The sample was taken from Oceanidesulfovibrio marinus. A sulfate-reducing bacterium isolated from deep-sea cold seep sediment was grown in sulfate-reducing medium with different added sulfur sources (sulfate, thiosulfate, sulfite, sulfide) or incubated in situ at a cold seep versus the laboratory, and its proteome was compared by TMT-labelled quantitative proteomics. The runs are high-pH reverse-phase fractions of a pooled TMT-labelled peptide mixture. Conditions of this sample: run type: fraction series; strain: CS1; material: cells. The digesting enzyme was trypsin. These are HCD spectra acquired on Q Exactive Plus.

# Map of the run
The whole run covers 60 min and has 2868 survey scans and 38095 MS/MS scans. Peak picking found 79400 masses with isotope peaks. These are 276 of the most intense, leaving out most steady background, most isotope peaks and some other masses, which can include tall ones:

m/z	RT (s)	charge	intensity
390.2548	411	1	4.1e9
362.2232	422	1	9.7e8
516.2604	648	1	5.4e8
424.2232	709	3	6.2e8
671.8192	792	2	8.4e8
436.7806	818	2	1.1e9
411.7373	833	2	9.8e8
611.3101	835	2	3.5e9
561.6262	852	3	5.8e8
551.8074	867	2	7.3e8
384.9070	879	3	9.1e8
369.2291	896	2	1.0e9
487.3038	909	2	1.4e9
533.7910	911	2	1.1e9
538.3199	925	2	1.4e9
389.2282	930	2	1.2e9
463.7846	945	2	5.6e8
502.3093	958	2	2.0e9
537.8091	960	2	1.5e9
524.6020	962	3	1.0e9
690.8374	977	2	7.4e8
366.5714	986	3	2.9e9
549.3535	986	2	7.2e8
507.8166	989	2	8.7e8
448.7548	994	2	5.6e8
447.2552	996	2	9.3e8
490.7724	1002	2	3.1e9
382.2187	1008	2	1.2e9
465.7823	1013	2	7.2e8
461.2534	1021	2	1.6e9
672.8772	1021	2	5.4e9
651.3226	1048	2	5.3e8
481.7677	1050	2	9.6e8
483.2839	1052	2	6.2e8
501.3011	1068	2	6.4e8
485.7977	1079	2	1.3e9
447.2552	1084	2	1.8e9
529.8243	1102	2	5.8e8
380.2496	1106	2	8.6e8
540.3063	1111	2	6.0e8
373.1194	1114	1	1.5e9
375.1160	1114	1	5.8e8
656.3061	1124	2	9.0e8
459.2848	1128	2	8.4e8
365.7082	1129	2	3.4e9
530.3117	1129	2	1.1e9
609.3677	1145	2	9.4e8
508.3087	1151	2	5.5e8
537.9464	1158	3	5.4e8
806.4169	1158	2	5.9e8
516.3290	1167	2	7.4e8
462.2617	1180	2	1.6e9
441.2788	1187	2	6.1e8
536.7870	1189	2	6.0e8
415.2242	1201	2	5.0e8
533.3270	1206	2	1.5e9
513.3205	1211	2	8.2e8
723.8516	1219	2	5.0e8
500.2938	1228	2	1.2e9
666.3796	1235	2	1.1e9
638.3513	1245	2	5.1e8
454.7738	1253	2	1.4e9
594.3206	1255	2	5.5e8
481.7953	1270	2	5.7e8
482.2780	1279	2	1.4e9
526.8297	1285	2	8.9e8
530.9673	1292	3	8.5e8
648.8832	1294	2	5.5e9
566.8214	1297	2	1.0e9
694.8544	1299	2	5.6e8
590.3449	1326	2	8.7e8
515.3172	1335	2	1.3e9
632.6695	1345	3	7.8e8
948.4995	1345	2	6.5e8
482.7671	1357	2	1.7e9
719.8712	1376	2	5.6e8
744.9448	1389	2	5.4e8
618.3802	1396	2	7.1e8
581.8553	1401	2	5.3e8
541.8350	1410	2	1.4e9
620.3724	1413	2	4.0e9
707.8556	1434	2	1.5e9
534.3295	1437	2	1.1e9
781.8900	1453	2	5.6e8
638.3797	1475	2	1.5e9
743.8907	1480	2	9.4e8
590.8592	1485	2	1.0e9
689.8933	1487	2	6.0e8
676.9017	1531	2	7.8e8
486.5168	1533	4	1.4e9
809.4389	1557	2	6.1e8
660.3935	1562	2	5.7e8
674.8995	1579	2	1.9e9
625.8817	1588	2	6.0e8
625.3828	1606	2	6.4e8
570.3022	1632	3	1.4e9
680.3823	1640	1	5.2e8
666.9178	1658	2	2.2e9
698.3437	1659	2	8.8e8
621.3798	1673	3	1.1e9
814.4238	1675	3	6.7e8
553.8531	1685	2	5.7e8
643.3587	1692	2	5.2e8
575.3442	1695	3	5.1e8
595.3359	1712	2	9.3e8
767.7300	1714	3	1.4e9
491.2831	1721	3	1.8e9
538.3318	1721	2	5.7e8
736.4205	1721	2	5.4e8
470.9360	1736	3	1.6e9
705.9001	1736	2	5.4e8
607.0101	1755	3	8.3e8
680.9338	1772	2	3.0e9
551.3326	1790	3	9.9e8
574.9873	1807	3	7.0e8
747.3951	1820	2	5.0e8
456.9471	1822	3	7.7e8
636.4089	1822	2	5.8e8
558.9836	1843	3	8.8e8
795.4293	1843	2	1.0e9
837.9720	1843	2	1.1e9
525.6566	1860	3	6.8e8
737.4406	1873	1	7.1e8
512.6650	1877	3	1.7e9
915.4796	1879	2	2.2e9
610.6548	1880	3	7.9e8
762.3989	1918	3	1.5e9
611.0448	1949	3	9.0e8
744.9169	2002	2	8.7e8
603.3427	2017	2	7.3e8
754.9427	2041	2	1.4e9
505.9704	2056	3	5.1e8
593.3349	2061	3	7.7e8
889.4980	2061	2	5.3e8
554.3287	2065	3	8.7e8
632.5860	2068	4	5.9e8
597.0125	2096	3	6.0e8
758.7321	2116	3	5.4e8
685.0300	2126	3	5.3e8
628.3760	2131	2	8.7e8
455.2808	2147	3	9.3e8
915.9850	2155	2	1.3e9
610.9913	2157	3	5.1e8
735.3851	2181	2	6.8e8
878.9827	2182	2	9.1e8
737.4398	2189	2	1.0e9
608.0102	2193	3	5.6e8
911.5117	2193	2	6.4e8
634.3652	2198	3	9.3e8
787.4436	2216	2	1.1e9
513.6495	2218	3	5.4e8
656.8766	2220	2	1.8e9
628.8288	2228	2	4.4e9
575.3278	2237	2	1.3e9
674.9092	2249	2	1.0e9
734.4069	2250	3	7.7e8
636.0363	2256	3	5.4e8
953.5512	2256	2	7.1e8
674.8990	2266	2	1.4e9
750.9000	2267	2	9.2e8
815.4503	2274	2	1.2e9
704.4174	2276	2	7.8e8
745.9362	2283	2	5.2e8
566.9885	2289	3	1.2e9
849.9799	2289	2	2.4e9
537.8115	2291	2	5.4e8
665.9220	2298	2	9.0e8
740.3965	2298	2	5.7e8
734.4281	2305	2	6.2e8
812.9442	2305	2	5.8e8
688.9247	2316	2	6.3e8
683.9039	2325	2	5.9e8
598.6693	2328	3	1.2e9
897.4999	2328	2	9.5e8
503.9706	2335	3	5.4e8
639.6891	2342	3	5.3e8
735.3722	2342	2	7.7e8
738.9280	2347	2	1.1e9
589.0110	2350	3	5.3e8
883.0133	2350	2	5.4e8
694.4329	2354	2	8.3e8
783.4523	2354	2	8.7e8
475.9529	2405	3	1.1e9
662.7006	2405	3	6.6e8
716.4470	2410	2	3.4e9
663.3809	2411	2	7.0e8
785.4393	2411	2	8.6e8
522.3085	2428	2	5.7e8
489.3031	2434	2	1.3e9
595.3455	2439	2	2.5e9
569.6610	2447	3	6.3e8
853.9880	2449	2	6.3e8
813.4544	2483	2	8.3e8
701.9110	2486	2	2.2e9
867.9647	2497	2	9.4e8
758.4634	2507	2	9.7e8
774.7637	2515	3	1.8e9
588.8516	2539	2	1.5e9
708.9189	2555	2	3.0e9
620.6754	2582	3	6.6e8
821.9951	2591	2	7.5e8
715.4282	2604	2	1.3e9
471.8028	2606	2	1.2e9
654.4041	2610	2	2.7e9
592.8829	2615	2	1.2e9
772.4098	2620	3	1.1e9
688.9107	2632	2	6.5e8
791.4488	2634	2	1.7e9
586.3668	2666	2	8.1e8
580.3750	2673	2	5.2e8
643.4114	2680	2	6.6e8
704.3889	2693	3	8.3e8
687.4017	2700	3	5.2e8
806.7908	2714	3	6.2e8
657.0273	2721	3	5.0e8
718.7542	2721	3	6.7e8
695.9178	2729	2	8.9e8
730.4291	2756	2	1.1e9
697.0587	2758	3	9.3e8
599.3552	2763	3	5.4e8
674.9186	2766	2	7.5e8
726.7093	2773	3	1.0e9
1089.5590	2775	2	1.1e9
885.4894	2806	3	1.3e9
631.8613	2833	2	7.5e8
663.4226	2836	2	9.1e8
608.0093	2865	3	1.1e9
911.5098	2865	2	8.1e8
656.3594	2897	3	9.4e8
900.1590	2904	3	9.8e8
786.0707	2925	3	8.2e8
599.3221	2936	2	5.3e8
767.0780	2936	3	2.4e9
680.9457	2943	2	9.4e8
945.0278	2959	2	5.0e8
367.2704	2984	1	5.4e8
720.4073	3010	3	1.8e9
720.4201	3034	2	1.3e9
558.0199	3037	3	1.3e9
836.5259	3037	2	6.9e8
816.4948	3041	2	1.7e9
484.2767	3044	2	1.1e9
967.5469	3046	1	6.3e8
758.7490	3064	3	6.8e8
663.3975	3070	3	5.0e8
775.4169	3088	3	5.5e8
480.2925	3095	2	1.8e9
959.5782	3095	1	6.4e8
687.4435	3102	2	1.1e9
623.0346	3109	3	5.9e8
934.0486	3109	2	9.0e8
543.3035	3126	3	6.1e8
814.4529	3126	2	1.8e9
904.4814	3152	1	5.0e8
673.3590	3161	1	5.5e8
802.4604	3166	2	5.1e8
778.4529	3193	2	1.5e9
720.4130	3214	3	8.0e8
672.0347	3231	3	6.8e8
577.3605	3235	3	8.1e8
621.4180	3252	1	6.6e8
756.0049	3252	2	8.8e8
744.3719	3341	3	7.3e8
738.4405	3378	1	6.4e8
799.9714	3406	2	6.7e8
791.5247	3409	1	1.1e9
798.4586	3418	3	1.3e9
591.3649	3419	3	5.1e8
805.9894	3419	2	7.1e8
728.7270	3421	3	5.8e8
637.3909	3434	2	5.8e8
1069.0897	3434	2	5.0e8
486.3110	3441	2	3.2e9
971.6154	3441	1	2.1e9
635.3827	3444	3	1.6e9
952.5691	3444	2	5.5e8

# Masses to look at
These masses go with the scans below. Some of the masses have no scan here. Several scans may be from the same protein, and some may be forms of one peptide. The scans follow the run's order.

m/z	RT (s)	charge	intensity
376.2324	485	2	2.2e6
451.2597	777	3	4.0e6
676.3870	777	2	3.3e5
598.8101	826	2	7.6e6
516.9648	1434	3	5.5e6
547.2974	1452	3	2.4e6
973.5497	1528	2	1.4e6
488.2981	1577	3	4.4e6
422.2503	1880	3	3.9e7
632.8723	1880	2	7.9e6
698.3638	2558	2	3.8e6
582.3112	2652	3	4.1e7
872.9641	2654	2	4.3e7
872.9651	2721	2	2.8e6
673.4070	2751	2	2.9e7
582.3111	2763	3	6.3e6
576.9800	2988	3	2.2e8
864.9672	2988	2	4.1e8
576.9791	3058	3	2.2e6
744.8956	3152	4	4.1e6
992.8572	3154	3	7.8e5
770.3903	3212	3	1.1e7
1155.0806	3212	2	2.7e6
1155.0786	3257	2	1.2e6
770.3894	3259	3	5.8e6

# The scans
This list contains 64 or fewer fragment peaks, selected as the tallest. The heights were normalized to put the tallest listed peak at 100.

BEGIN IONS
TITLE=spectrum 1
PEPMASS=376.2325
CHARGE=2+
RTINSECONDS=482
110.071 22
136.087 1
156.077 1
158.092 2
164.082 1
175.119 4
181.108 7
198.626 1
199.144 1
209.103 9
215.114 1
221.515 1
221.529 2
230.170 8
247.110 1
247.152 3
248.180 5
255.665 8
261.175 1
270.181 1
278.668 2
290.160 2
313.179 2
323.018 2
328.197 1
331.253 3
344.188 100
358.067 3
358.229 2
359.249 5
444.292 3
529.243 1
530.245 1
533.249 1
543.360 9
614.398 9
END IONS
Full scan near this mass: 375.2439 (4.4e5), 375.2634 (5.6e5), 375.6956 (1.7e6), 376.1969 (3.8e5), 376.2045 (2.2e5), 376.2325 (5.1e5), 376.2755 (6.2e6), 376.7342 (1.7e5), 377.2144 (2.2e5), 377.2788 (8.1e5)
Peak labels: 110.071 = immonium H | 158.092 = y1-NH3 | 175.119 = y1 | 181.108 = a2 | 209.103 = b2 | 215.114 = y2-NH3 | 270.181 = internal AVV | 290.160 = b3-H2O | 328.197 = y3-NH3 | 444.292 = y4 | 543.360 = y5 | 614.398 = y6
Candidates:
* HAVVIGR 0.98

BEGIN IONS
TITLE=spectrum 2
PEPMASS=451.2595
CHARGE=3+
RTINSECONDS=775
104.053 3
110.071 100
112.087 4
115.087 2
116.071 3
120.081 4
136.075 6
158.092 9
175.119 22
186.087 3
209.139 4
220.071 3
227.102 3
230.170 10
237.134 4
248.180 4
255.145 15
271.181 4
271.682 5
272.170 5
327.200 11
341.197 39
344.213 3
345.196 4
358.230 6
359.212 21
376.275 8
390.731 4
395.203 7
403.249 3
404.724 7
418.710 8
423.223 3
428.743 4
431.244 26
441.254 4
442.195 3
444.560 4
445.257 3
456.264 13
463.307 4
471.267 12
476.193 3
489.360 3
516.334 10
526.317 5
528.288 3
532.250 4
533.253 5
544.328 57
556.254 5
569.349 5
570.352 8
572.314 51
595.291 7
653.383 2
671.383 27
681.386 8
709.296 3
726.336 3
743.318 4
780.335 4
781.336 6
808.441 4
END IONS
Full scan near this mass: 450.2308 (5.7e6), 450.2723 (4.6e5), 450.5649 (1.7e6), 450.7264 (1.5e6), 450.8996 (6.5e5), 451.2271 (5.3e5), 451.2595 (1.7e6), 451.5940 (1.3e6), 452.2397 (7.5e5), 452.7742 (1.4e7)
Peak labels: 110.071 = immonium H | 112.087 = immonium R-NH3 | 158.092 = y1-NH3 | 175.119 = y1 | 209.139 = internal HV-CO | 230.170 = intact tag | 237.134 = internal HV | 255.145 = y2-NH3 | 272.170 = y2 | 341.197 = b4++ | 344.213 = b1 | 390.731 = b5++ | 403.249 = a2 | 404.724 = y7++ | 431.244 = b2 | 441.254 = b6++ | 445.257 = parent-H2O+++ | 471.267 = y4 | 516.334 = a3 | 526.317 = b3-H2O | 544.328 = b3 | 572.314 = y5 | 671.383 = y6 | 681.386 = b4 | 808.441 = y7
Candidates:
* [TMT6plex]-NSLHVTAQPR 0.99

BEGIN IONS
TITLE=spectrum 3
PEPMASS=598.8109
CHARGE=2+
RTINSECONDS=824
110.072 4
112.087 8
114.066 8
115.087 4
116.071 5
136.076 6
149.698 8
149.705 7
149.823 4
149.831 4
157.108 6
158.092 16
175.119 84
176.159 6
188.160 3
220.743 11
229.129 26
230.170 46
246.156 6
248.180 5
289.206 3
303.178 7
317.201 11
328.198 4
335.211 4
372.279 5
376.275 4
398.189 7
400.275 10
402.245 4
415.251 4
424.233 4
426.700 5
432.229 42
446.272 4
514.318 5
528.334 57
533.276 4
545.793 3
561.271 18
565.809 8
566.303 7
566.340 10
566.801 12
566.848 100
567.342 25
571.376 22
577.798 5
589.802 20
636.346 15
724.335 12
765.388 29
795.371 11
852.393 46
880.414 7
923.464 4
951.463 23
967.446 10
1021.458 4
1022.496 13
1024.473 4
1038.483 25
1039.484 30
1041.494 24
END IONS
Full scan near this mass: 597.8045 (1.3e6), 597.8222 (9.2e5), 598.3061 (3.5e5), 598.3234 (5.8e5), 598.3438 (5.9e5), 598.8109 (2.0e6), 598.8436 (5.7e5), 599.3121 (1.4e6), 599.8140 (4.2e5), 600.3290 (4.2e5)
Peak labels: 112.087 = immonium R-NH3 | 136.076 = immonium Y | 157.108 = y1-H2O | 158.092 = y1-NH3 | 175.119 = y1 | 229.129 = y2-NH3 | 230.170 = intact tag | 246.156 = y2 | 289.206 = a1 | 317.201 = b1 | 328.198 = y3-NH3 | 402.245 = y4 | 432.229 = b2 | 533.276 = a3 | 561.271 = b3 | 589.802 = parent-H2O++ | 636.346 = y6 | 724.335 = b4 | 765.388 = y7 | 795.371 = b5 | 852.393 = b6 | 880.414 = y8 | 923.464 = a7 | 951.463 = b7 | 1022.496 = b8
Candidates:
* [TMT6plex]-SDEYAGVAR 0.99

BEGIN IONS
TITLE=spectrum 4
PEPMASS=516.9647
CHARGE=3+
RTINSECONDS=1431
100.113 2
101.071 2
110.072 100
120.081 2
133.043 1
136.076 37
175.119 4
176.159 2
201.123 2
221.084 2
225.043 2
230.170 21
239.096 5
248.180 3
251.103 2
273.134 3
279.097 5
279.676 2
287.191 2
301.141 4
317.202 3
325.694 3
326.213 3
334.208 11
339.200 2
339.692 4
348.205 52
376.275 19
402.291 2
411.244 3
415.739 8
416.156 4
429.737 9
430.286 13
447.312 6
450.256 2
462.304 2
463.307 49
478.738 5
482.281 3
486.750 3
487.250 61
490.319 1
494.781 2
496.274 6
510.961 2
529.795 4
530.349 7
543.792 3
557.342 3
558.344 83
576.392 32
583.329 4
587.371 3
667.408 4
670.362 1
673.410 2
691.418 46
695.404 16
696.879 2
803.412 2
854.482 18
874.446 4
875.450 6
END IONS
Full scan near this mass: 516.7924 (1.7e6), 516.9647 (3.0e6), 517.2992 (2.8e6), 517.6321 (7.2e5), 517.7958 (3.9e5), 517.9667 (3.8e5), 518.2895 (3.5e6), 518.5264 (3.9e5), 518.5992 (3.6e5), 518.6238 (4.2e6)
Peak labels: 101.071 = immonium Q | 110.072 = immonium H | 136.076 = immonium Y | 201.123 = internal IS | 230.170 = intact tag | 251.103 = internal YD-CO | 279.097 = internal YD | 317.202 = b1 | 339.200 = b4-H2O++ | 339.692 = b4-NH3++ | 348.205 = b4++ | 376.275 = y1 | 402.291 = a2 | 416.156 = internal HYD | 429.737 = b5++ | 430.286 = b2 | 463.307 = y2 | 478.738 = b6-NH3++ | 487.250 = b6++ | 496.274 = y6++ | 510.961 = parent-H2O+++ | 530.349 = a3 | 543.792 = b7++ | 558.344 = b3 | 576.392 = y3 | 667.408 = a4 | 673.410 = y4-H2O | 691.418 = y4 | 695.404 = b4 | 854.482 = y5
Candidates:
* [TMT6plex]-SLQHYDISK[TMT6plex] 0.99

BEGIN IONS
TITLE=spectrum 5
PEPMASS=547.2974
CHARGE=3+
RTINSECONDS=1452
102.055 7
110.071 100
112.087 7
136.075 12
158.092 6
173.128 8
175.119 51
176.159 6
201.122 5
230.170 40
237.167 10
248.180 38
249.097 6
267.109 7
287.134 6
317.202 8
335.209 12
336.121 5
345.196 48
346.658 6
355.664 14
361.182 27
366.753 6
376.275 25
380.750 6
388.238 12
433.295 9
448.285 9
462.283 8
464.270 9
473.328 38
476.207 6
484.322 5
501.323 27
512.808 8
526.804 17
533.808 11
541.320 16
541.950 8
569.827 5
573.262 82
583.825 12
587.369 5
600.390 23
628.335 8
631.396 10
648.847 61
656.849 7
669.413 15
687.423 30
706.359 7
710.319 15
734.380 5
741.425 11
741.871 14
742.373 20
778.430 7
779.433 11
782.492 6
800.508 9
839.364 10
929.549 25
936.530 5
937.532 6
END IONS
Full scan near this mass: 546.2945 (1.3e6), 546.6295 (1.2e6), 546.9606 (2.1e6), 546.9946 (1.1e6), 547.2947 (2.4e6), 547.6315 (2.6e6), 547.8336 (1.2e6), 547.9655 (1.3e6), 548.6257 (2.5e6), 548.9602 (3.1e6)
Peak labels: 102.055 = immonium E | 110.071 = immonium H | 112.087 = immonium R-NH3 | 158.092 = y1-NH3 | 173.128 = internal SI-CO | 175.119 = y1 | 201.122 = internal SI | 230.170 = intact tag | 249.097 = internal EH-H2O | 267.109 = internal EH | 287.134 = y5++ | 317.202 = b1 | 346.658 = y6-H2O++ | 355.664 = y6++ | 361.182 = y3 | 388.238 = b2 | 473.328 = a3 | 476.207 = y4 | 501.323 = b3 | 533.808 = b8++ | 573.262 = y5 | 600.390 = b4 | 669.413 = b5-H2O | 687.423 = b5 | 710.319 = y6 | 782.492 = b6-H2O | 800.508 = b6 | 839.364 = y7 | 929.549 = b7
Candidates:
* [TMT6plex]-SAIVSIEHPDADR via the M+1 peak 0.99

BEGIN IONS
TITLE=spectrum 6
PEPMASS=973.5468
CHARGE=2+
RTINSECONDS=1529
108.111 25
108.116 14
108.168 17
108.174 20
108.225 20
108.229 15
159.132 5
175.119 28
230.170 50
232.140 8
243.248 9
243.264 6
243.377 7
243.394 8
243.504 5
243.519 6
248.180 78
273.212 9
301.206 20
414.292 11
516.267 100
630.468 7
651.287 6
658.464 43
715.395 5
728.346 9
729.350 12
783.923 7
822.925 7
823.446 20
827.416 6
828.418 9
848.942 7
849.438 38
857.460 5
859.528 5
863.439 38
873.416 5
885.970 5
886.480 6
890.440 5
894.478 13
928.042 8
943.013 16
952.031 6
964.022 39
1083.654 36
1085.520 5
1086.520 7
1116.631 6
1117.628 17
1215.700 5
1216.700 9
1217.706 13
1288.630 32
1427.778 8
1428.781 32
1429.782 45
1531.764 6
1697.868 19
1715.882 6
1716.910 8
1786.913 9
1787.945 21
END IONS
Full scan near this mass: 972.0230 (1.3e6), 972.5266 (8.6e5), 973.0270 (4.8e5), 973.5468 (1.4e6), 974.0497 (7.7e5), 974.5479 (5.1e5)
Peak labels: 175.119 = y1 | 230.170 = intact tag | 273.212 = a1 | 301.206 = b1 | 630.468 = a2 | 651.287 = y6 | 658.464 = b2 | 823.446 = y13++ | 863.439 = y8 | 1083.654 = b6 | 1288.630 = y12
Candidates:
* [TMT6plex]-AK[TMT6plex]PVNDVLGTSC[Carbamidomethyl]AR 0.65

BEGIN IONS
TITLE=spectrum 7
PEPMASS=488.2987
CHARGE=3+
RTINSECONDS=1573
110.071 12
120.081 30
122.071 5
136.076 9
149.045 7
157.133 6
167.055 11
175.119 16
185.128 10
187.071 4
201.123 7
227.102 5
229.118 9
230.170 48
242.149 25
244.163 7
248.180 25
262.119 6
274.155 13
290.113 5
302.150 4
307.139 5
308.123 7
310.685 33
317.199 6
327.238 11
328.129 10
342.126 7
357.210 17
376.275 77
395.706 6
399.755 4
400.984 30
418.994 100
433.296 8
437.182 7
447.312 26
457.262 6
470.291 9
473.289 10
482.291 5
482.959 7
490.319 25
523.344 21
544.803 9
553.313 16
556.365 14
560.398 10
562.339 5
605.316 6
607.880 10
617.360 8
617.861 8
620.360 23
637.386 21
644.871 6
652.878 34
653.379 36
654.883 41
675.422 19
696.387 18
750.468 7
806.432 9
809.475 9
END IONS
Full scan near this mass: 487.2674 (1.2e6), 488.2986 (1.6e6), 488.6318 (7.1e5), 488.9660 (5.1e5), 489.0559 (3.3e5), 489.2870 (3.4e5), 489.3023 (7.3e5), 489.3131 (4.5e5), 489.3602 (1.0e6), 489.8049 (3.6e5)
Peak labels: 120.081 = immonium F | 230.170 = intact tag | 244.163 = b2++ | 310.685 = y3-NH3++ | 357.210 = b4++ | 376.275 = y1 | 470.291 = b2-NH3 | 473.289 = y2-NH3 | 482.291 = parent-H2O+++ | 490.319 = y2 | 620.360 = y3-NH3 | 637.386 = y3 | 696.387 = b4-NH3 | 750.468 = y4 | 809.475 = b5-NH3
Candidates:
* [TMT6plex]-TRPELFNK[TMT6plex] 0.99

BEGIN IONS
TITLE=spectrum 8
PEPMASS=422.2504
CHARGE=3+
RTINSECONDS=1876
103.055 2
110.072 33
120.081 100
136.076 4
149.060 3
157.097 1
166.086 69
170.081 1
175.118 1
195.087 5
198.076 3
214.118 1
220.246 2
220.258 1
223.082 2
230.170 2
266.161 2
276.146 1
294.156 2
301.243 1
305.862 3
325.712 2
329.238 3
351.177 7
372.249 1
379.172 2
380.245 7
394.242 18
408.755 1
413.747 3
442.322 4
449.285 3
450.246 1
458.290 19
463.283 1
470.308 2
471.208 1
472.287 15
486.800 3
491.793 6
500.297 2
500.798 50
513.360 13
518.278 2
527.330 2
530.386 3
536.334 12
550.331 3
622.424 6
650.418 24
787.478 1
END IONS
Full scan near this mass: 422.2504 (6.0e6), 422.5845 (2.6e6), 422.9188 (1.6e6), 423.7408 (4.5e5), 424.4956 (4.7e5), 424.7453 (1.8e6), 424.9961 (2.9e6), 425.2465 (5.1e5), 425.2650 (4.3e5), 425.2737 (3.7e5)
Peak labels: 110.072 = immonium H | 120.081 = immonium F | 157.097 = internal GV | 166.086 = y1 | 195.087 = internal HG | 214.118 = internal GVG | 230.170 = intact tag | 294.156 = internal HGV | 301.243 = a1 | 325.712 = b4++ | 329.238 = b1 | 351.177 = internal HGVG | 394.242 = b5++ | 413.747 = b6-H2O++ | 442.322 = b2 | 463.283 = b7-H2O++ | 472.287 = b7++ | 491.793 = b8-H2O++ | 500.798 = b8++ | 513.360 = b3 | 550.331 = b9++ | 622.424 = a4 | 650.418 = b4 | 787.478 = b5
Candidates:
* [TMT6plex]-VLAHHGVGVF 0.99

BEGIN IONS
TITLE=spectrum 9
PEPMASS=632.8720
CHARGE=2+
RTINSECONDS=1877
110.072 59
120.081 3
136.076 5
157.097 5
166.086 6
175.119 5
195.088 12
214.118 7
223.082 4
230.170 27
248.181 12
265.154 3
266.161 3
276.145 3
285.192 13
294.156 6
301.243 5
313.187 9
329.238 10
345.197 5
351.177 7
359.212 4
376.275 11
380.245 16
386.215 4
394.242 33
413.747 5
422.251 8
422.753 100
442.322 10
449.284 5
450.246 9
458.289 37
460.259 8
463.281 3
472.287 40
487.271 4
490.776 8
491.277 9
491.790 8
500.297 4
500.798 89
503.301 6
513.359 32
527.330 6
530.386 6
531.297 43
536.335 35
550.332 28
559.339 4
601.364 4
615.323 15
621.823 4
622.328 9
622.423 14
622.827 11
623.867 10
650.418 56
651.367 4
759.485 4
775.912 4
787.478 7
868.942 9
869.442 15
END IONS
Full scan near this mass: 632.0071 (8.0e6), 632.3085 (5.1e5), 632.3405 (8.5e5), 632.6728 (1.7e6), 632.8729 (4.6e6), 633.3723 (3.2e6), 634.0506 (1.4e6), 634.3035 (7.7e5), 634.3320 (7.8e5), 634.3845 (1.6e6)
Same neutral mass as scan 8, in a different charge state and at about the same time. Recurring here: that scan's b3, b4, b5, b5++, b7++, b8++, b9++ and y1.
Peak labels: 110.072 = immonium H | 120.081 = immonium F | 157.097 = internal GV | 166.086 = y1 | 195.088 = internal HG | 214.118 = internal GVG | 230.170 = intact tag | 265.154 = y2 | 294.156 = internal HGV | 301.243 = a1 | 313.187 = internal GVGV | 329.238 = b1 | 351.177 = internal HGVG | 394.242 = b5++ | 413.747 = b6-H2O++ | 422.753 = b6++ | 442.322 = b2 | 463.281 = b7-H2O++ | 472.287 = b7++ | 491.790 = b8-H2O++ | 500.798 = b8++ | 513.359 = b3 | 550.332 = b9++ | 615.323 = y6 | 622.423 = a4 | 623.867 = parent-H2O++ | 650.418 = b4 | 759.485 = a5 | 787.478 = b5
Candidates:
* [TMT6plex]-VLAHHGVGVF 0.99

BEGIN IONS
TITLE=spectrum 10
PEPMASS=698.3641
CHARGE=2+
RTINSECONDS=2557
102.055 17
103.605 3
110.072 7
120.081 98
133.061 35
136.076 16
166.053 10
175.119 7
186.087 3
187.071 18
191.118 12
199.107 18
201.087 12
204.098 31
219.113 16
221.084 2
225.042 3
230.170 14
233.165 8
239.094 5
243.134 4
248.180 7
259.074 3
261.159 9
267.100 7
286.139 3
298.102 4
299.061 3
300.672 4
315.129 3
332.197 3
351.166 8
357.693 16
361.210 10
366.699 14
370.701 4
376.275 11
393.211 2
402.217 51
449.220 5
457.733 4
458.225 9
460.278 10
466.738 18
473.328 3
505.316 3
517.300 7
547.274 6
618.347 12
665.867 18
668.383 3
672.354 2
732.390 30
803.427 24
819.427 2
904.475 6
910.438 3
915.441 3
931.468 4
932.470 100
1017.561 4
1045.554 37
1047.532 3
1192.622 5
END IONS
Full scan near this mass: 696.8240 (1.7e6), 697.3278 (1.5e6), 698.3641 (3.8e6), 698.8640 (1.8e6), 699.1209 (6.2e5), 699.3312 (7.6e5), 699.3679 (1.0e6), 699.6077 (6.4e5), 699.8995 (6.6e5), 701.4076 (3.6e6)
Peak labels: 102.055 = immonium E | 120.081 = immonium F | 133.061 = y1 | 186.087 = y2-H2O | 187.071 = y2-NH3 | 191.118 = internal FA-CO | 201.087 = internal AE | 204.098 = y2 | 219.113 = internal FA | 230.170 = intact tag | 233.165 = internal LF-CO | 243.134 = internal EL | 261.159 = internal LF | 315.129 = internal NAE | 332.197 = internal LFA | 351.166 = y3 | 361.210 = b1 | 460.278 = b2 | 517.300 = b3 | 618.347 = b4 | 732.390 = b5 | 803.427 = b6 | 904.475 = a7 | 915.441 = b7-NH3 | 932.470 = b7 | 1017.561 = a8 | 1045.554 = b8 | 1192.622 = b9
Candidates:
* [TMT6plex]-MVGTNAELFAN 0.99

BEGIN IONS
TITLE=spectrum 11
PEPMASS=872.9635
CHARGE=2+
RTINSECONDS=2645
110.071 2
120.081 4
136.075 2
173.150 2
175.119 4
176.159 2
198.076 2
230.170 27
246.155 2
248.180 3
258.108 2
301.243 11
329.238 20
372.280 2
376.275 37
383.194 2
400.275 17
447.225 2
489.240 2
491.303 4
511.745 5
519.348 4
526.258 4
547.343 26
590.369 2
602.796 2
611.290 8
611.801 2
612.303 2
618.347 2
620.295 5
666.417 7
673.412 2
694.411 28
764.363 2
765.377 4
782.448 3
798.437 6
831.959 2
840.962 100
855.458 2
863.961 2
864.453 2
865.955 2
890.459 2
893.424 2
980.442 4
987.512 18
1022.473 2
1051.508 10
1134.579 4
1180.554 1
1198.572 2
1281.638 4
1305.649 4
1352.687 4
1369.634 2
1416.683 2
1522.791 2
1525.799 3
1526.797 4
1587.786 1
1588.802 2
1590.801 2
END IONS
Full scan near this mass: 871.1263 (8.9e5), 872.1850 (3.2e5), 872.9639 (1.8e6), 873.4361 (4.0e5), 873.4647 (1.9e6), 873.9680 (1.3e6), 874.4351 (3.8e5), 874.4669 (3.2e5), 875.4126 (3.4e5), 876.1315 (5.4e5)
Peak labels: 120.081 = immonium F | 230.170 = intact tag | 301.243 = a1 | 329.238 = b1 | 372.280 = a2 | 376.275 = y1 | 400.275 = b2 | 491.303 = y2 | 519.348 = a3 | 526.258 = y7++ | 547.343 = b3 | 590.369 = y3 | 666.417 = a4 | 694.411 = b4 | 840.962 = parent-CH4SO++ | 863.961 = parent-H2O++ | 864.453 = parent-NH3++ | 890.459 = y6-CH4SO | 987.512 = y7-CH4SO | 1051.508 = y7 | 1134.579 = y8-CH4SO | 1198.572 = y8 | 1305.649 = b10-CH4SO | 1352.687 = y10-CH4SO | 1369.634 = b10 | 1416.683 = y10
Candidates:
* [TMT6plex]-VAFFPGC[Carbamidomethyl]M[Oxidation]VDK[TMT6plex] 0.99

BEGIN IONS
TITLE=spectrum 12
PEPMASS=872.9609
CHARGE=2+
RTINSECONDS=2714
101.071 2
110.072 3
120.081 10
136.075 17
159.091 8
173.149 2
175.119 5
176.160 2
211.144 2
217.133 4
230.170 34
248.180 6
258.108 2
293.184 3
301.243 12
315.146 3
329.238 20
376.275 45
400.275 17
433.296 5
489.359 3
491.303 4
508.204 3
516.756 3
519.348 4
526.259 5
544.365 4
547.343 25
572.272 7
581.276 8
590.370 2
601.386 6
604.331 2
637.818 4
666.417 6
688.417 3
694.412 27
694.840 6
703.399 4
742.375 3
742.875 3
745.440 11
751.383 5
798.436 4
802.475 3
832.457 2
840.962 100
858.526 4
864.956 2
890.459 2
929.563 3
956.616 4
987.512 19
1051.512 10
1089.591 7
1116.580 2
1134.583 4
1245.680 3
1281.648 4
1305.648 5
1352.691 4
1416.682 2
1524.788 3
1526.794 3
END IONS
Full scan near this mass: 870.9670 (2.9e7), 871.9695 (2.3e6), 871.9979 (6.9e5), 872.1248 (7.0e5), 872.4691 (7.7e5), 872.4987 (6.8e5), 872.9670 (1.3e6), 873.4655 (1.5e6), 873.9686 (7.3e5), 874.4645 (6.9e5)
Same precursor as scan 11. The peaks in common include scan 11's b3, b4, y1, y2, y3, y7, y7++ and y10.
Peak labels: 120.081 = immonium F | 230.170 = intact tag | 301.243 = a1 | 329.238 = b1 | 376.275 = y1 | 400.275 = b2 | 491.303 = y2 | 519.348 = a3 | 526.259 = y7++ | 547.343 = b3 | 590.370 = y3 | 666.417 = a4 | 694.412 = b4 | 840.962 = parent-CH4SO++ | 890.459 = y6-CH4SO | 987.512 = y7-CH4SO | 1051.512 = y7 | 1134.583 = y8-CH4SO | 1281.648 = y9-CH4SO | 1305.648 = b10-CH4SO | 1352.691 = y10-CH4SO | 1416.682 = y10
Candidates:
* [TMT6plex]-VAFFPGC[Carbamidomethyl]M[Oxidation]VDK[TMT6plex] 0.99

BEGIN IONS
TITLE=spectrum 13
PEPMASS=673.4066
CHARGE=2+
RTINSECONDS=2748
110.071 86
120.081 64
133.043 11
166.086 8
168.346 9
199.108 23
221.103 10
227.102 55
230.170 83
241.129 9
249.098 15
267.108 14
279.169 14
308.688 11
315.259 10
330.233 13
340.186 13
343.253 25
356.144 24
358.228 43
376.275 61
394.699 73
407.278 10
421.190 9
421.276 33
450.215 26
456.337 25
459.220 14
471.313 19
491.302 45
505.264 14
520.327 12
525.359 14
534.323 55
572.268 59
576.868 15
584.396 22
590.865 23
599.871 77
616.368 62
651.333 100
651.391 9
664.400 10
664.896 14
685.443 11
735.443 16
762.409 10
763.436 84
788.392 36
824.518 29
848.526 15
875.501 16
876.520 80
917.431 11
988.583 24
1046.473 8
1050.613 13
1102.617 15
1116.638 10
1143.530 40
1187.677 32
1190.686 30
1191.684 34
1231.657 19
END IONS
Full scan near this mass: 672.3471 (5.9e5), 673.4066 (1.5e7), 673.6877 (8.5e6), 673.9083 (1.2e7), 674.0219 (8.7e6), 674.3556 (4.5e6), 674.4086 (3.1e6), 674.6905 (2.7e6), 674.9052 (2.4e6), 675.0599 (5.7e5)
Peak labels: 120.081 = immonium F | 166.086 = y1 | 230.170 = intact tag | 279.169 = y2 | 330.233 = a1 | 340.186 = internal PEL | 358.228 = b1 | 421.276 = b5++ | 471.313 = b2 | 505.264 = y4 | 534.323 = b7++ | 584.396 = b3 | 590.865 = b8++ | 664.400 = parent-H2O++ | 664.896 = parent-NH3++ | 685.443 = b4 | 762.409 = y6 | 824.518 = b5-NH3 | 875.501 = y7 | 988.583 = y8 | 1050.613 = b7-NH3
Candidates:
* [TMT6plex]-QLLTRPELF 0.99

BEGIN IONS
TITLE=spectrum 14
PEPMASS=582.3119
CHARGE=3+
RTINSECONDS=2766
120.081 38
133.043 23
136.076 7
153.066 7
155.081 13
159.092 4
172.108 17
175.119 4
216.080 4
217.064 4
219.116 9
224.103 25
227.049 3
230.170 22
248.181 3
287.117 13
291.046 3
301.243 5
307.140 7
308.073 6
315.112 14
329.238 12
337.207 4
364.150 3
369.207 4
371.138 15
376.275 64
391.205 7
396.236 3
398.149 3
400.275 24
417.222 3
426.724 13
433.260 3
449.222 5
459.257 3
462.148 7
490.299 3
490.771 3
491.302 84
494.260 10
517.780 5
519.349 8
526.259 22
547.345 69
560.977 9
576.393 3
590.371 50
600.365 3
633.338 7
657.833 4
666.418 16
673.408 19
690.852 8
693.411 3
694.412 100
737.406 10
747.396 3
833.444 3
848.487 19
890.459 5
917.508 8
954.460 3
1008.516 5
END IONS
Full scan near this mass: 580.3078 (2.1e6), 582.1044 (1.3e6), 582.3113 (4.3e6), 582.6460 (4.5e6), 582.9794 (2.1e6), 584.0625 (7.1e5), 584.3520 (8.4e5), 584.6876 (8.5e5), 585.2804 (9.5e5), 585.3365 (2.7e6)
The same neutral mass as scan 11, in a different charge state, but 2 min later. Shared peaks include that scan's b1, b2, b3, b4, y1, y2, y3 and y7++.
Peak labels: 120.081 = immonium F | 133.043 = immonium C(cam) | 155.081 = internal PG | 230.170 = intact tag | 301.243 = a1 | 308.073 = internal C[Carbamidomethyl]M[Oxidation] | 315.112 = internal PGC[Carbamidomethyl] | 329.238 = b1 | 337.207 = y4-CH4SO++ | 369.207 = y4++ | 376.275 = y1 | 400.275 = b2 | 417.222 = y5-CH4SO++ | 449.222 = y5++ | 462.148 = internal PGC[Carbamidomethyl]M[Oxidation] | 491.302 = y2 | 494.260 = y7-CH4SO++ | 519.349 = a3 | 526.259 = y7++ | 547.345 = b3 | 560.977 = parent-CH4SO+++ | 590.371 = y3 | 666.418 = a4 | 673.408 = y4-CH4SO | 694.412 = b4 | 737.406 = y4 | 833.444 = y5-CH4SO | 848.487 = b6 | 890.459 = y6-CH4SO | 954.460 = y6 | 1008.516 = b7
Candidates:
* [TMT6plex]-VAFFPGC[Carbamidomethyl]M[Oxidation]VDK[TMT6plex] 0.99

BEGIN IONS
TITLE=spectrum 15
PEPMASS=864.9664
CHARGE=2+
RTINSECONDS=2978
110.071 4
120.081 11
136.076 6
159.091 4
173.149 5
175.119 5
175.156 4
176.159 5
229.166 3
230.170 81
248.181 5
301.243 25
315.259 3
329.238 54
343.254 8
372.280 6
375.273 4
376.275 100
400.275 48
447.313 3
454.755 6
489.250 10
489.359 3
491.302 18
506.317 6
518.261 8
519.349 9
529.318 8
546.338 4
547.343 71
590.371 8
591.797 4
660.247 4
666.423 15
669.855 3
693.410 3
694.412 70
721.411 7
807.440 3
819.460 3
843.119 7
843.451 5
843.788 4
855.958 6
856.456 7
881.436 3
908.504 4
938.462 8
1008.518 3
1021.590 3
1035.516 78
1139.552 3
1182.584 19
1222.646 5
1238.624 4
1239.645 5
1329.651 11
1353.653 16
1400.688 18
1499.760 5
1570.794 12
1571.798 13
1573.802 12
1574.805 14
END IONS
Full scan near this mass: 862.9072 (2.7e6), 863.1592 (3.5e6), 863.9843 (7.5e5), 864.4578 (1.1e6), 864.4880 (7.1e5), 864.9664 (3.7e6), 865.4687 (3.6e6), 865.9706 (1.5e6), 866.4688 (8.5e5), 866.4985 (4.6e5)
Relative to scan 12, the neutral mass is about 15.99 Da lighter. Recurring here: scan 12's b1, b2, b3, b4, y1, y2 and y3. Moved by the same mass, divided by the ion's charge: scan 12's y7 to 1035.516, y7++ to 518.261, y10 to 1400.688.
Peak labels: 120.081 = immonium F | 230.170 = intact tag | 301.243 = a1 | 329.238 = b1 | 372.280 = a2 | 376.275 = y1 | 400.275 = b2 | 491.302 = y2 | 518.261 = y7++ | 519.349 = a3 | 547.343 = b3 | 590.371 = y3 | 591.797 = y8++ | 660.247 = internal PGC[Carbamidomethyl]MVD | 694.412 = b4 | 721.411 = y4 | 855.958 = parent-H2O++ | 856.456 = parent-NH3++ | 881.436 = y5 | 938.462 = y6 | 1008.518 = b7 | 1035.516 = y7 | 1139.552 = b8 | 1182.584 = y8 | 1238.624 = b9 | 1329.651 = y9 | 1353.653 = b10 | 1400.688 = y10
Candidates:
* [TMT6plex]-VAFFPGC[Carbamidomethyl]MVDK[TMT6plex] 0.99

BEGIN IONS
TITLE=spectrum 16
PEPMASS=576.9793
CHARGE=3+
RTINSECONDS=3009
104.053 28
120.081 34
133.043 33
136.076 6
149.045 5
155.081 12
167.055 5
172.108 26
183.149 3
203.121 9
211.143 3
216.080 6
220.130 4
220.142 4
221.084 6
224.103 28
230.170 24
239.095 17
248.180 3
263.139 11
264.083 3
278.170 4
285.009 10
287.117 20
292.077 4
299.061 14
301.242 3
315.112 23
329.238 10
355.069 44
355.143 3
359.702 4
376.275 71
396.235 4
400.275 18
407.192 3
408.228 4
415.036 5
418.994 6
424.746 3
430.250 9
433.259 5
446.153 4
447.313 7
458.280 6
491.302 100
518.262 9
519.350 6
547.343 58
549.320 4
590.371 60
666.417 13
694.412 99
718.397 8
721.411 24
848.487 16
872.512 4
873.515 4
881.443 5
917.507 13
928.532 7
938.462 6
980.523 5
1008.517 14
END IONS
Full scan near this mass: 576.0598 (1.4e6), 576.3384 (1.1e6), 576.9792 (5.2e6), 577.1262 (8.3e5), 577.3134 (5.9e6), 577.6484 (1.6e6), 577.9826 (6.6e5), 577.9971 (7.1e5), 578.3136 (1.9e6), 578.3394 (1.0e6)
Same neutral mass as scan 15, at another charge. Recurring here: scan 15's b7, y1, y2, y3, y4, y5, y6 and y7++.
Peak labels: 104.053 = immonium M | 120.081 = immonium F | 133.043 = immonium C(cam) | 155.081 = internal PG | 230.170 = intact tag | 264.083 = internal C[Carbamidomethyl]M-CO | 292.077 = internal C[Carbamidomethyl]M | 301.242 = a1 | 315.112 = internal PGC[Carbamidomethyl] | 329.238 = b1 | 376.275 = y1 | 400.275 = b2 | 446.153 = internal PGC[Carbamidomethyl]M | 491.302 = y2 | 518.262 = y7++ | 519.350 = a3 | 547.343 = b3 | 590.371 = y3 | 666.417 = a4 | 694.412 = b4 | 721.411 = y4 | 848.487 = b6 | 881.443 = y5 | 938.462 = y6 | 980.523 = a7 | 1008.517 = b7
Candidates:
* [TMT6plex]-VAFFPGC[Carbamidomethyl]MVDK[TMT6plex] 0.99

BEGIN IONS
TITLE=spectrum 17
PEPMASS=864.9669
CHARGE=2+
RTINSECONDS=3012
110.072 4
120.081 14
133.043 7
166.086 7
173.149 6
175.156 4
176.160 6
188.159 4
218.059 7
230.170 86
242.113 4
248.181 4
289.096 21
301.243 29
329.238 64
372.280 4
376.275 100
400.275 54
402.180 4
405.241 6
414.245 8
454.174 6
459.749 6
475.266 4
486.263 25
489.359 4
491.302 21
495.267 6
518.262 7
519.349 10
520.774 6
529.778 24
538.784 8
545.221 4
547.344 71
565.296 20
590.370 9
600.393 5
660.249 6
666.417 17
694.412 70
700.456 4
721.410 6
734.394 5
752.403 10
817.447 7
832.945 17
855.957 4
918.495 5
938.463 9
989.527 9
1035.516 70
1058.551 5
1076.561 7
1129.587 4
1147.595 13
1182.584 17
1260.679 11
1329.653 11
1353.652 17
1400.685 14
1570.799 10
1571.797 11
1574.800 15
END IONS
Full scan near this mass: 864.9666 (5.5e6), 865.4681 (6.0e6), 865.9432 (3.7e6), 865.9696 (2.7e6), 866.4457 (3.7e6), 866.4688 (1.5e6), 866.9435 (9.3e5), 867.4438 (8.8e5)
Same precursor as scan 15. Recurring here: scan 15's y3, y4, y6, y7, y7++, y8, y9 and y10.
Peak labels: 120.081 = immonium F | 133.043 = immonium C(cam) | 218.059 = internal GC[Carbamidomethyl] | 230.170 = intact tag | 301.243 = a1 | 329.238 = b1 | 372.280 = a2 | 376.275 = y1 | 400.275 = b2 | 491.302 = y2 | 518.262 = y7++ | 519.349 = a3 | 545.221 = internal PGC[Carbamidomethyl]MV | 547.344 = b3 | 590.370 = y3 | 660.249 = internal PGC[Carbamidomethyl]MVD | 666.417 = a4 | 694.412 = b4 | 721.410 = y4 | 855.957 = parent-H2O++ | 938.463 = y6 | 1035.516 = y7 | 1182.584 = y8 | 1329.653 = y9 | 1353.652 = b10 | 1400.685 = y10
Candidates:
* [TMT6plex]-VAFFPGC[Carbamidomethyl]MVDK[TMT6plex] 0.99

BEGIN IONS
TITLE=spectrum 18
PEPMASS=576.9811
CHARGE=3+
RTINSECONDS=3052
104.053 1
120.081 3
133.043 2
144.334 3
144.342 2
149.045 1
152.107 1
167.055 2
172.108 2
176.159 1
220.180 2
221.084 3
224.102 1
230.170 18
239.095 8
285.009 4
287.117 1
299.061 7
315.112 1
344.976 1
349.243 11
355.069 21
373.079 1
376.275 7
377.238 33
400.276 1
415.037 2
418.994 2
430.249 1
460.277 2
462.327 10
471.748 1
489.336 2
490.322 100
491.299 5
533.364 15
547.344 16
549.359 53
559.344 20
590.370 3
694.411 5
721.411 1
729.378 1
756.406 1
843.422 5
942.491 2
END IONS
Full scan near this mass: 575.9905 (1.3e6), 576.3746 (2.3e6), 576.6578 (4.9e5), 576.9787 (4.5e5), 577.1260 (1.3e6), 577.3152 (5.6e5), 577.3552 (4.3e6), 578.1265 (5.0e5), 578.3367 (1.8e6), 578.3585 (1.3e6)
Same neutral mass as scan 17, at another charge. The peaks in common include scan 17's b2, b3, b4, y1, y2, y3 and y4.
Peak labels: 104.053 = immonium M | 120.081 = immonium F | 133.043 = immonium C(cam) | 230.170 = intact tag | 376.275 = y1 | 400.276 = b2 | 491.299 = y2 | 547.344 = b3 | 590.370 = y3 | 694.411 = b4 | 721.411 = y4
Candidates:
* [TMT6plex]-VAFFPGC[Carbamidomethyl]MVDK[TMT6plex] 0.90

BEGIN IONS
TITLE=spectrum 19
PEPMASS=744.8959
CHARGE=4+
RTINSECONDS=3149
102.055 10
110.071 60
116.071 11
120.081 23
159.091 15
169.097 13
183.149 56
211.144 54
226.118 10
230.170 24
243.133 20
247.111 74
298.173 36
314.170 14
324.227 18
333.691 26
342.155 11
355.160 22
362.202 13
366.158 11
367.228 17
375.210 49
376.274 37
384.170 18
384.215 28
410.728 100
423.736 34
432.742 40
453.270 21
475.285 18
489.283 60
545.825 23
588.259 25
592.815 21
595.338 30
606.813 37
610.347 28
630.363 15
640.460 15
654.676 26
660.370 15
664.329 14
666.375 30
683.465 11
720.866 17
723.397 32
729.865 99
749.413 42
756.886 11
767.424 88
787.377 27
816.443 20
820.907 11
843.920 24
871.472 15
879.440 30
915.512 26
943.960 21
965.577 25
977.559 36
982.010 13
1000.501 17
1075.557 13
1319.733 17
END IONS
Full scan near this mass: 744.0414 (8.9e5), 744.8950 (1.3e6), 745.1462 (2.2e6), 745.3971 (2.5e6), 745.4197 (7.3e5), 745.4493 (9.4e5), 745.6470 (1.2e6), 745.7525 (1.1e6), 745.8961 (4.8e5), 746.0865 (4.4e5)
Peak labels: 102.055 = immonium E | 110.071 = immonium H | 120.081 = immonium F | 183.149 = internal PL-CO | 211.144 = internal PL | 230.170 = intact tag | 243.133 = internal LE | 247.111 = y2 | 298.173 = b3++ | 314.170 = internal LEA | 324.227 = internal PLL | 333.691 = b4++ | 342.155 = internal GFH | 366.158 = y3-H2O | 367.228 = b1 | 375.210 = b5-H2O++ | 384.170 = y3 | 384.215 = b5++ | 423.736 = b6-H2O++ | 432.742 = b6++ | 453.270 = internal PLLE | 489.283 = b7++ | 545.825 = b8++ | 588.259 = y5 | 595.338 = b3 | 610.347 = b9++ | 666.375 = b4 | 720.866 = y11-H2O++ | 729.865 = y11++ | 749.413 = b5-H2O | 767.424 = b5 | 787.377 = y12++ | 843.920 = y13++ | 871.472 = internal PSK[TMT6plex]DVD | 879.440 = y14++ | 943.960 = y15++ | 977.559 = b7 | 1000.501 = y16++
Candidates:
* [TMT6plex]-HLDATPLLEAIDPSK[TMT6plex]DVDGFHPM 0.99

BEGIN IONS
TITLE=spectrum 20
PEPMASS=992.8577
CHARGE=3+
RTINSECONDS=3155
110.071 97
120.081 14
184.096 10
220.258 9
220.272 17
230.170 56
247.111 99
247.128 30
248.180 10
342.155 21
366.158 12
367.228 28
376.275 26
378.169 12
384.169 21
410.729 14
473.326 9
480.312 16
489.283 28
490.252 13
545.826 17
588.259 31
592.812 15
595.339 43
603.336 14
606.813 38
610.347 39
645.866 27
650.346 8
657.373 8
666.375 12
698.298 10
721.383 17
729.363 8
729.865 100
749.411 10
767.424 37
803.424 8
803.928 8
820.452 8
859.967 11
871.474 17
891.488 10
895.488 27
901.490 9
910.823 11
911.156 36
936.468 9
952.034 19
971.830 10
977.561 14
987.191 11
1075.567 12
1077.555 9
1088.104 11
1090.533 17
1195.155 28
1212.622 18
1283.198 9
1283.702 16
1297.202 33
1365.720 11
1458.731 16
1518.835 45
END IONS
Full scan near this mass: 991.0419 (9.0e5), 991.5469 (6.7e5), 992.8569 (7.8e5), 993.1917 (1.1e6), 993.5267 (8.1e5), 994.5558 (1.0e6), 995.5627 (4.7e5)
The same neutral mass as scan 19, at another charge and at about the same time. The peaks in common include scan 19's b7, b7++, b8++, b9++, y2, y3, y5 and y11++.
Peak labels: 110.071 = immonium H | 120.081 = immonium F | 230.170 = intact tag | 247.111 = y2 | 342.155 = internal GFH | 366.158 = y3-H2O | 367.228 = b1 | 384.169 = y3 | 480.312 = b2 | 489.283 = b7++ | 545.826 = b8++ | 588.259 = y5 | 595.339 = b3 | 610.347 = b9++ | 645.866 = b10++ | 657.373 = internal DPSK[TMT6plex] | 666.375 = b4 | 729.865 = y11++ | 749.411 = b5-H2O | 767.424 = b5 | 871.474 = internal PSK[TMT6plex]DVD | 977.561 = b7 | 1088.104 = b16++ | 1195.155 = b18++ | 1297.202 = b20++ | 1365.720 = b21++ | 1458.731 = y11 | 1518.835 = b12
Candidates:
* [TMT6plex]-HLDATPLLEAIDPSK[TMT6plex]DVDGFHPM 0.99

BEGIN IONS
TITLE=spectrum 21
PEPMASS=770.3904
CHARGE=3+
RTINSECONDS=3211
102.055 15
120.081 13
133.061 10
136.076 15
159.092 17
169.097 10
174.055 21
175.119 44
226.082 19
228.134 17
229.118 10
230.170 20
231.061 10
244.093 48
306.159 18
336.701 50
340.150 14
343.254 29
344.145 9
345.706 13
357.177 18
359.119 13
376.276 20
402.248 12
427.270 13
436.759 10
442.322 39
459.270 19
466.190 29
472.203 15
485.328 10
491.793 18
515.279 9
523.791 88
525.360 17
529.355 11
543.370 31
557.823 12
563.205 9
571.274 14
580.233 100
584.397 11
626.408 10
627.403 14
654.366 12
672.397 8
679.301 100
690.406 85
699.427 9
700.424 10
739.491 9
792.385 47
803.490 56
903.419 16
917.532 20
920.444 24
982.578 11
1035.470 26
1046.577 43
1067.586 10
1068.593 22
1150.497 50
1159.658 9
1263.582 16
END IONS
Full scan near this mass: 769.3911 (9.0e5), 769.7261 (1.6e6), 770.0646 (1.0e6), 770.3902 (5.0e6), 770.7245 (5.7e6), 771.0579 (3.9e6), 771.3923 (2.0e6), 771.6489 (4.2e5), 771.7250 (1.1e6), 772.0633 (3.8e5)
Peak labels: 102.055 = immonium E | 175.119 = y1 | 226.082 = internal NE-H2O | 228.134 = internal LN | 229.118 = internal LD | 230.170 = intact tag | 231.061 = internal DD | 244.093 = internal NE | 306.159 = y2 | 343.254 = b1 | 344.145 = internal LDD | 357.177 = internal LNE | 359.119 = internal DDQ | 442.322 = b2 | 466.190 = y3 | 472.203 = internal NELD | 525.360 = b3-H2O | 543.370 = b3 | 563.205 = y4-NH3 | 580.233 = y4 | 626.408 = b4-CH4SO | 672.397 = b4-H2O | 679.301 = y5 | 690.406 = b4 | 739.491 = b5-CH4SO | 792.385 = y6 | 803.490 = b5 | 903.419 = y7-NH3 | 917.532 = b6 | 920.444 = y7 | 982.578 = b7-CH4SO | 1035.470 = y8 | 1046.577 = b7 | 1150.497 = y9 | 1159.658 = b8 | 1263.582 = y10
Candidates:
* [TMT6plex]-LVTM[Oxidation]LNELDDQLVNC[Carbamidomethyl]MR 0.99

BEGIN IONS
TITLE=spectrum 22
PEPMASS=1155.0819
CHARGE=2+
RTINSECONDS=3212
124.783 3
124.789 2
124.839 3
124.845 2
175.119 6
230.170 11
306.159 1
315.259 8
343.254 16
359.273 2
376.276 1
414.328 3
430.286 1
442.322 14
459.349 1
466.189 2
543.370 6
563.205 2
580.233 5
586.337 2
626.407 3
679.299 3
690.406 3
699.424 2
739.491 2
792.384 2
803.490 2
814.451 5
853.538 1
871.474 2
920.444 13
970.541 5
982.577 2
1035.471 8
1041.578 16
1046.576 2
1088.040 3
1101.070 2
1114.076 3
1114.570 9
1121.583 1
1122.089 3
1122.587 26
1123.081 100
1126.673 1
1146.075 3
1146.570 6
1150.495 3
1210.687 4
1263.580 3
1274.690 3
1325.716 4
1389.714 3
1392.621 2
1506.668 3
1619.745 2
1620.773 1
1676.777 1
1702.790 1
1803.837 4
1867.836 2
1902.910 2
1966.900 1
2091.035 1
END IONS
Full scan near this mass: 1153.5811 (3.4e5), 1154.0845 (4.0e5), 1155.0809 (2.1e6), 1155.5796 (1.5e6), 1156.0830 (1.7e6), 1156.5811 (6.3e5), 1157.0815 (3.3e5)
The same neutral mass as scan 21, in a different charge state and at about the same time. The peaks in common include that scan's y3, y4, y5, y6, y7, y8, y9 and y10.
Peak labels: 175.119 = y1 | 230.170 = intact tag | 306.159 = y2 | 315.259 = a1 | 343.254 = b1 | 414.328 = a2 | 442.322 = b2 | 466.189 = y3 | 543.370 = b3 | 563.205 = y4-NH3 | 580.233 = y4 | 626.407 = b4-CH4SO | 679.299 = y5 | 690.406 = b4 | 739.491 = b5-CH4SO | 792.384 = y6 | 803.490 = b5 | 853.538 = b6-CH4SO | 920.444 = y7 | 982.577 = b7-CH4SO | 1035.471 = y8 | 1046.576 = b7 | 1123.081 = parent-CH4SO++ | 1146.075 = parent-H2O++ | 1146.570 = parent-NH3++ | 1150.495 = y9 | 1210.687 = b9-CH4SO | 1263.580 = y10 | 1274.690 = b9 | 1325.716 = b10-CH4SO | 1389.714 = b10 | 1392.621 = y11 | 1506.668 = y12 | 1619.745 = y13 | 1702.790 = y14-CH4SO | 1803.837 = y15-CH4SO | 1867.836 = y15 | 1902.910 = y16-CH4SO | 1966.900 = y16
Candidates:
* [TMT6plex]-LVTM[Oxidation]LNELDDQLVNC[Carbamidomethyl]MR 0.99

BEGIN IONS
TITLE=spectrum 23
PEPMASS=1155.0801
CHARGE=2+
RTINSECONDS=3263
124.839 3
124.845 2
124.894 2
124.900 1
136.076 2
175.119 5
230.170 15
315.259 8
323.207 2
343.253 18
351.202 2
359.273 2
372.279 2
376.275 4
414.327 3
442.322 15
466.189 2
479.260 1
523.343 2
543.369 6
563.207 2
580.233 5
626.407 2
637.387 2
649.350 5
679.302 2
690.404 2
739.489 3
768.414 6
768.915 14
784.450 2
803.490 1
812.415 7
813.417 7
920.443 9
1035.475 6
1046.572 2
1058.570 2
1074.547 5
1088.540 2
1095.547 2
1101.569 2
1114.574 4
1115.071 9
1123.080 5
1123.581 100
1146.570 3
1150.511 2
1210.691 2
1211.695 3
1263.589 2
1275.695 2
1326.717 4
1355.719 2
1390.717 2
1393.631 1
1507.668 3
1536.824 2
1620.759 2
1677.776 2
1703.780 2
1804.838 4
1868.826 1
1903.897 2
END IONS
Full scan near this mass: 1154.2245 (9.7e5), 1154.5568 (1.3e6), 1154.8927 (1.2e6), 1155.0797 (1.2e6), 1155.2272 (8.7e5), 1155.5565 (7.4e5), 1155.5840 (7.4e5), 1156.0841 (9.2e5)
Same precursor as scan 22. Shared peaks include scan 22's b7, y1, y3, y4, y5, y7, y8 and y10.
Peak labels: 175.119 = y1 | 230.170 = intact tag | 315.259 = a1 | 343.253 = b1 | 414.327 = a2 | 442.322 = b2 | 466.189 = y3 | 543.369 = b3 | 563.207 = y4-NH3 | 580.233 = y4 | 626.407 = b4-CH4SO | 679.302 = y5 | 690.404 = b4 | 739.489 = b5-CH4SO | 803.490 = b5 | 920.443 = y7 | 1035.475 = y8 | 1046.572 = b7 | 1123.080 = parent-CH4SO++ | 1146.570 = parent-NH3++ | 1210.691 = b9-CH4SO | 1211.695 = b9-CH4SO isotope | 1263.589 = y10
Candidates:
* [TMT6plex]-LVTM[Oxidation]LNELDDQLVNC[Carbamidomethyl]MR 0.99

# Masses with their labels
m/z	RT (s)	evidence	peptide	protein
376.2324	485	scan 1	HAVVIGR	folD
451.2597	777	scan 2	[TMT6plex]-NSLHVTAQPR	Glycolate oxidase iron-sulfur subunit (A0A6P1ZFR7)
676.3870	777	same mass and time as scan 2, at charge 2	[TMT6plex]-NSLHVTAQPR	Glycolate oxidase iron-sulfur subunit (A0A6P1ZFR7)
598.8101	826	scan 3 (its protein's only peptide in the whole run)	[TMT6plex]-SDEYAGVAR	Methyltransferase domain-containing protein (A0ABX6ND31) (rests on one peptide)
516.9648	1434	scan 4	[TMT6plex]-SLQHYDISK[TMT6plex]	Glycolate oxidase iron-sulfur subunit (A0A6P1ZFR7)
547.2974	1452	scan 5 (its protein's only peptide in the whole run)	[TMT6plex]-SAIVSIEHPDADR via the M+1 peak	Aminotransferase class V-fold PLP-dependent enzyme (A0A6P1ZHF9) (rests on one peptide)
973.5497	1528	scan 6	[TMT6plex]-AK[TMT6plex]PVNDVLGTSC[Carbamidomethyl]AR (uncertain)	Glycolate oxidase iron-sulfur subunit (A0A6P1ZFR7), if the peptide is right
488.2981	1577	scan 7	[TMT6plex]-TRPELFNK[TMT6plex]	Glycolate oxidase iron-sulfur subunit (A0A6P1ZFR7)
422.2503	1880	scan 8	[TMT6plex]-VLAHHGVGVF	Glycolate oxidase iron-sulfur subunit (A0A6P1ZFR7)
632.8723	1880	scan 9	[TMT6plex]-VLAHHGVGVF	Glycolate oxidase iron-sulfur subunit (A0A6P1ZFR7)
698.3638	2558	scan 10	[TMT6plex]-MVGTNAELFAN	Glycolate oxidase iron-sulfur subunit (A0A6P1ZFR7)
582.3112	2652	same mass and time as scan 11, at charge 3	[TMT6plex]-VAFFPGC[Carbamidomethyl]M[Oxidation]VDK[TMT6plex]	Glycolate oxidase iron-sulfur subunit (A0A6P1ZFR7)
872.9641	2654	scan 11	[TMT6plex]-VAFFPGC[Carbamidomethyl]M[Oxidation]VDK[TMT6plex]	Glycolate oxidase iron-sulfur subunit (A0A6P1ZFR7)
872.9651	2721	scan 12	[TMT6plex]-VAFFPGC[Carbamidomethyl]M[Oxidation]VDK[TMT6plex]	Glycolate oxidase iron-sulfur subunit (A0A6P1ZFR7)
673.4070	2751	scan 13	[TMT6plex]-QLLTRPELF	Glycolate oxidase iron-sulfur subunit (A0A6P1ZFR7)
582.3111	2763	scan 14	[TMT6plex]-VAFFPGC[Carbamidomethyl]M[Oxidation]VDK[TMT6plex]	Glycolate oxidase iron-sulfur subunit (A0A6P1ZFR7)
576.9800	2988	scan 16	[TMT6plex]-VAFFPGC[Carbamidomethyl]MVDK[TMT6plex]	Glycolate oxidase iron-sulfur subunit (A0A6P1ZFR7)
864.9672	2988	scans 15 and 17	[TMT6plex]-VAFFPGC[Carbamidomethyl]MVDK[TMT6plex]	Glycolate oxidase iron-sulfur subunit (A0A6P1ZFR7)
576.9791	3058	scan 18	[TMT6plex]-VAFFPGC[Carbamidomethyl]MVDK[TMT6plex]	Glycolate oxidase iron-sulfur subunit (A0A6P1ZFR7)
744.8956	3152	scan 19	[TMT6plex]-HLDATPLLEAIDPSK[TMT6plex]DVDGFHPM	folD
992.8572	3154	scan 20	[TMT6plex]-HLDATPLLEAIDPSK[TMT6plex]DVDGFHPM	folD
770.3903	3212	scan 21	[TMT6plex]-LVTM[Oxidation]LNELDDQLVNC[Carbamidomethyl]MR	Glycolate oxidase iron-sulfur subunit (A0A6P1ZFR7)
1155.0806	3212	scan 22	[TMT6plex]-LVTM[Oxidation]LNELDDQLVNC[Carbamidomethyl]MR	Glycolate oxidase iron-sulfur subunit (A0A6P1ZFR7)
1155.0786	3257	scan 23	[TMT6plex]-LVTM[Oxidation]LNELDDQLVNC[Carbamidomethyl]MR	Glycolate oxidase iron-sulfur subunit (A0A6P1ZFR7)
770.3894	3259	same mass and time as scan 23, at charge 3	[TMT6plex]-LVTM[Oxidation]LNELDDQLVNC[Carbamidomethyl]MR	Glycolate oxidase iron-sulfur subunit (A0A6P1ZFR7)

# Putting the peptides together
- Scans 1, 19 and 20: 2 peptides of Bifunctional protein FolD (folD, A0ABX6NIS6). These scans cover residues 102-124 and 159-165 of its 287 residues.
- Scans 2, 4, 7, 8, 9, 10, 11, 12, 13, 14, 15, 16, 17, 18, 21, 22 and 23: 8 peptides of Glycolate oxidase iron-sulfur subunit (DQK91_10495, A0A6P1ZFR7). These scans cover residues 7-23, 115-125, 188-198, 210-219, 243-253, 328-337 and 365-373 of its 427 residues. Scan 6 may belong here too.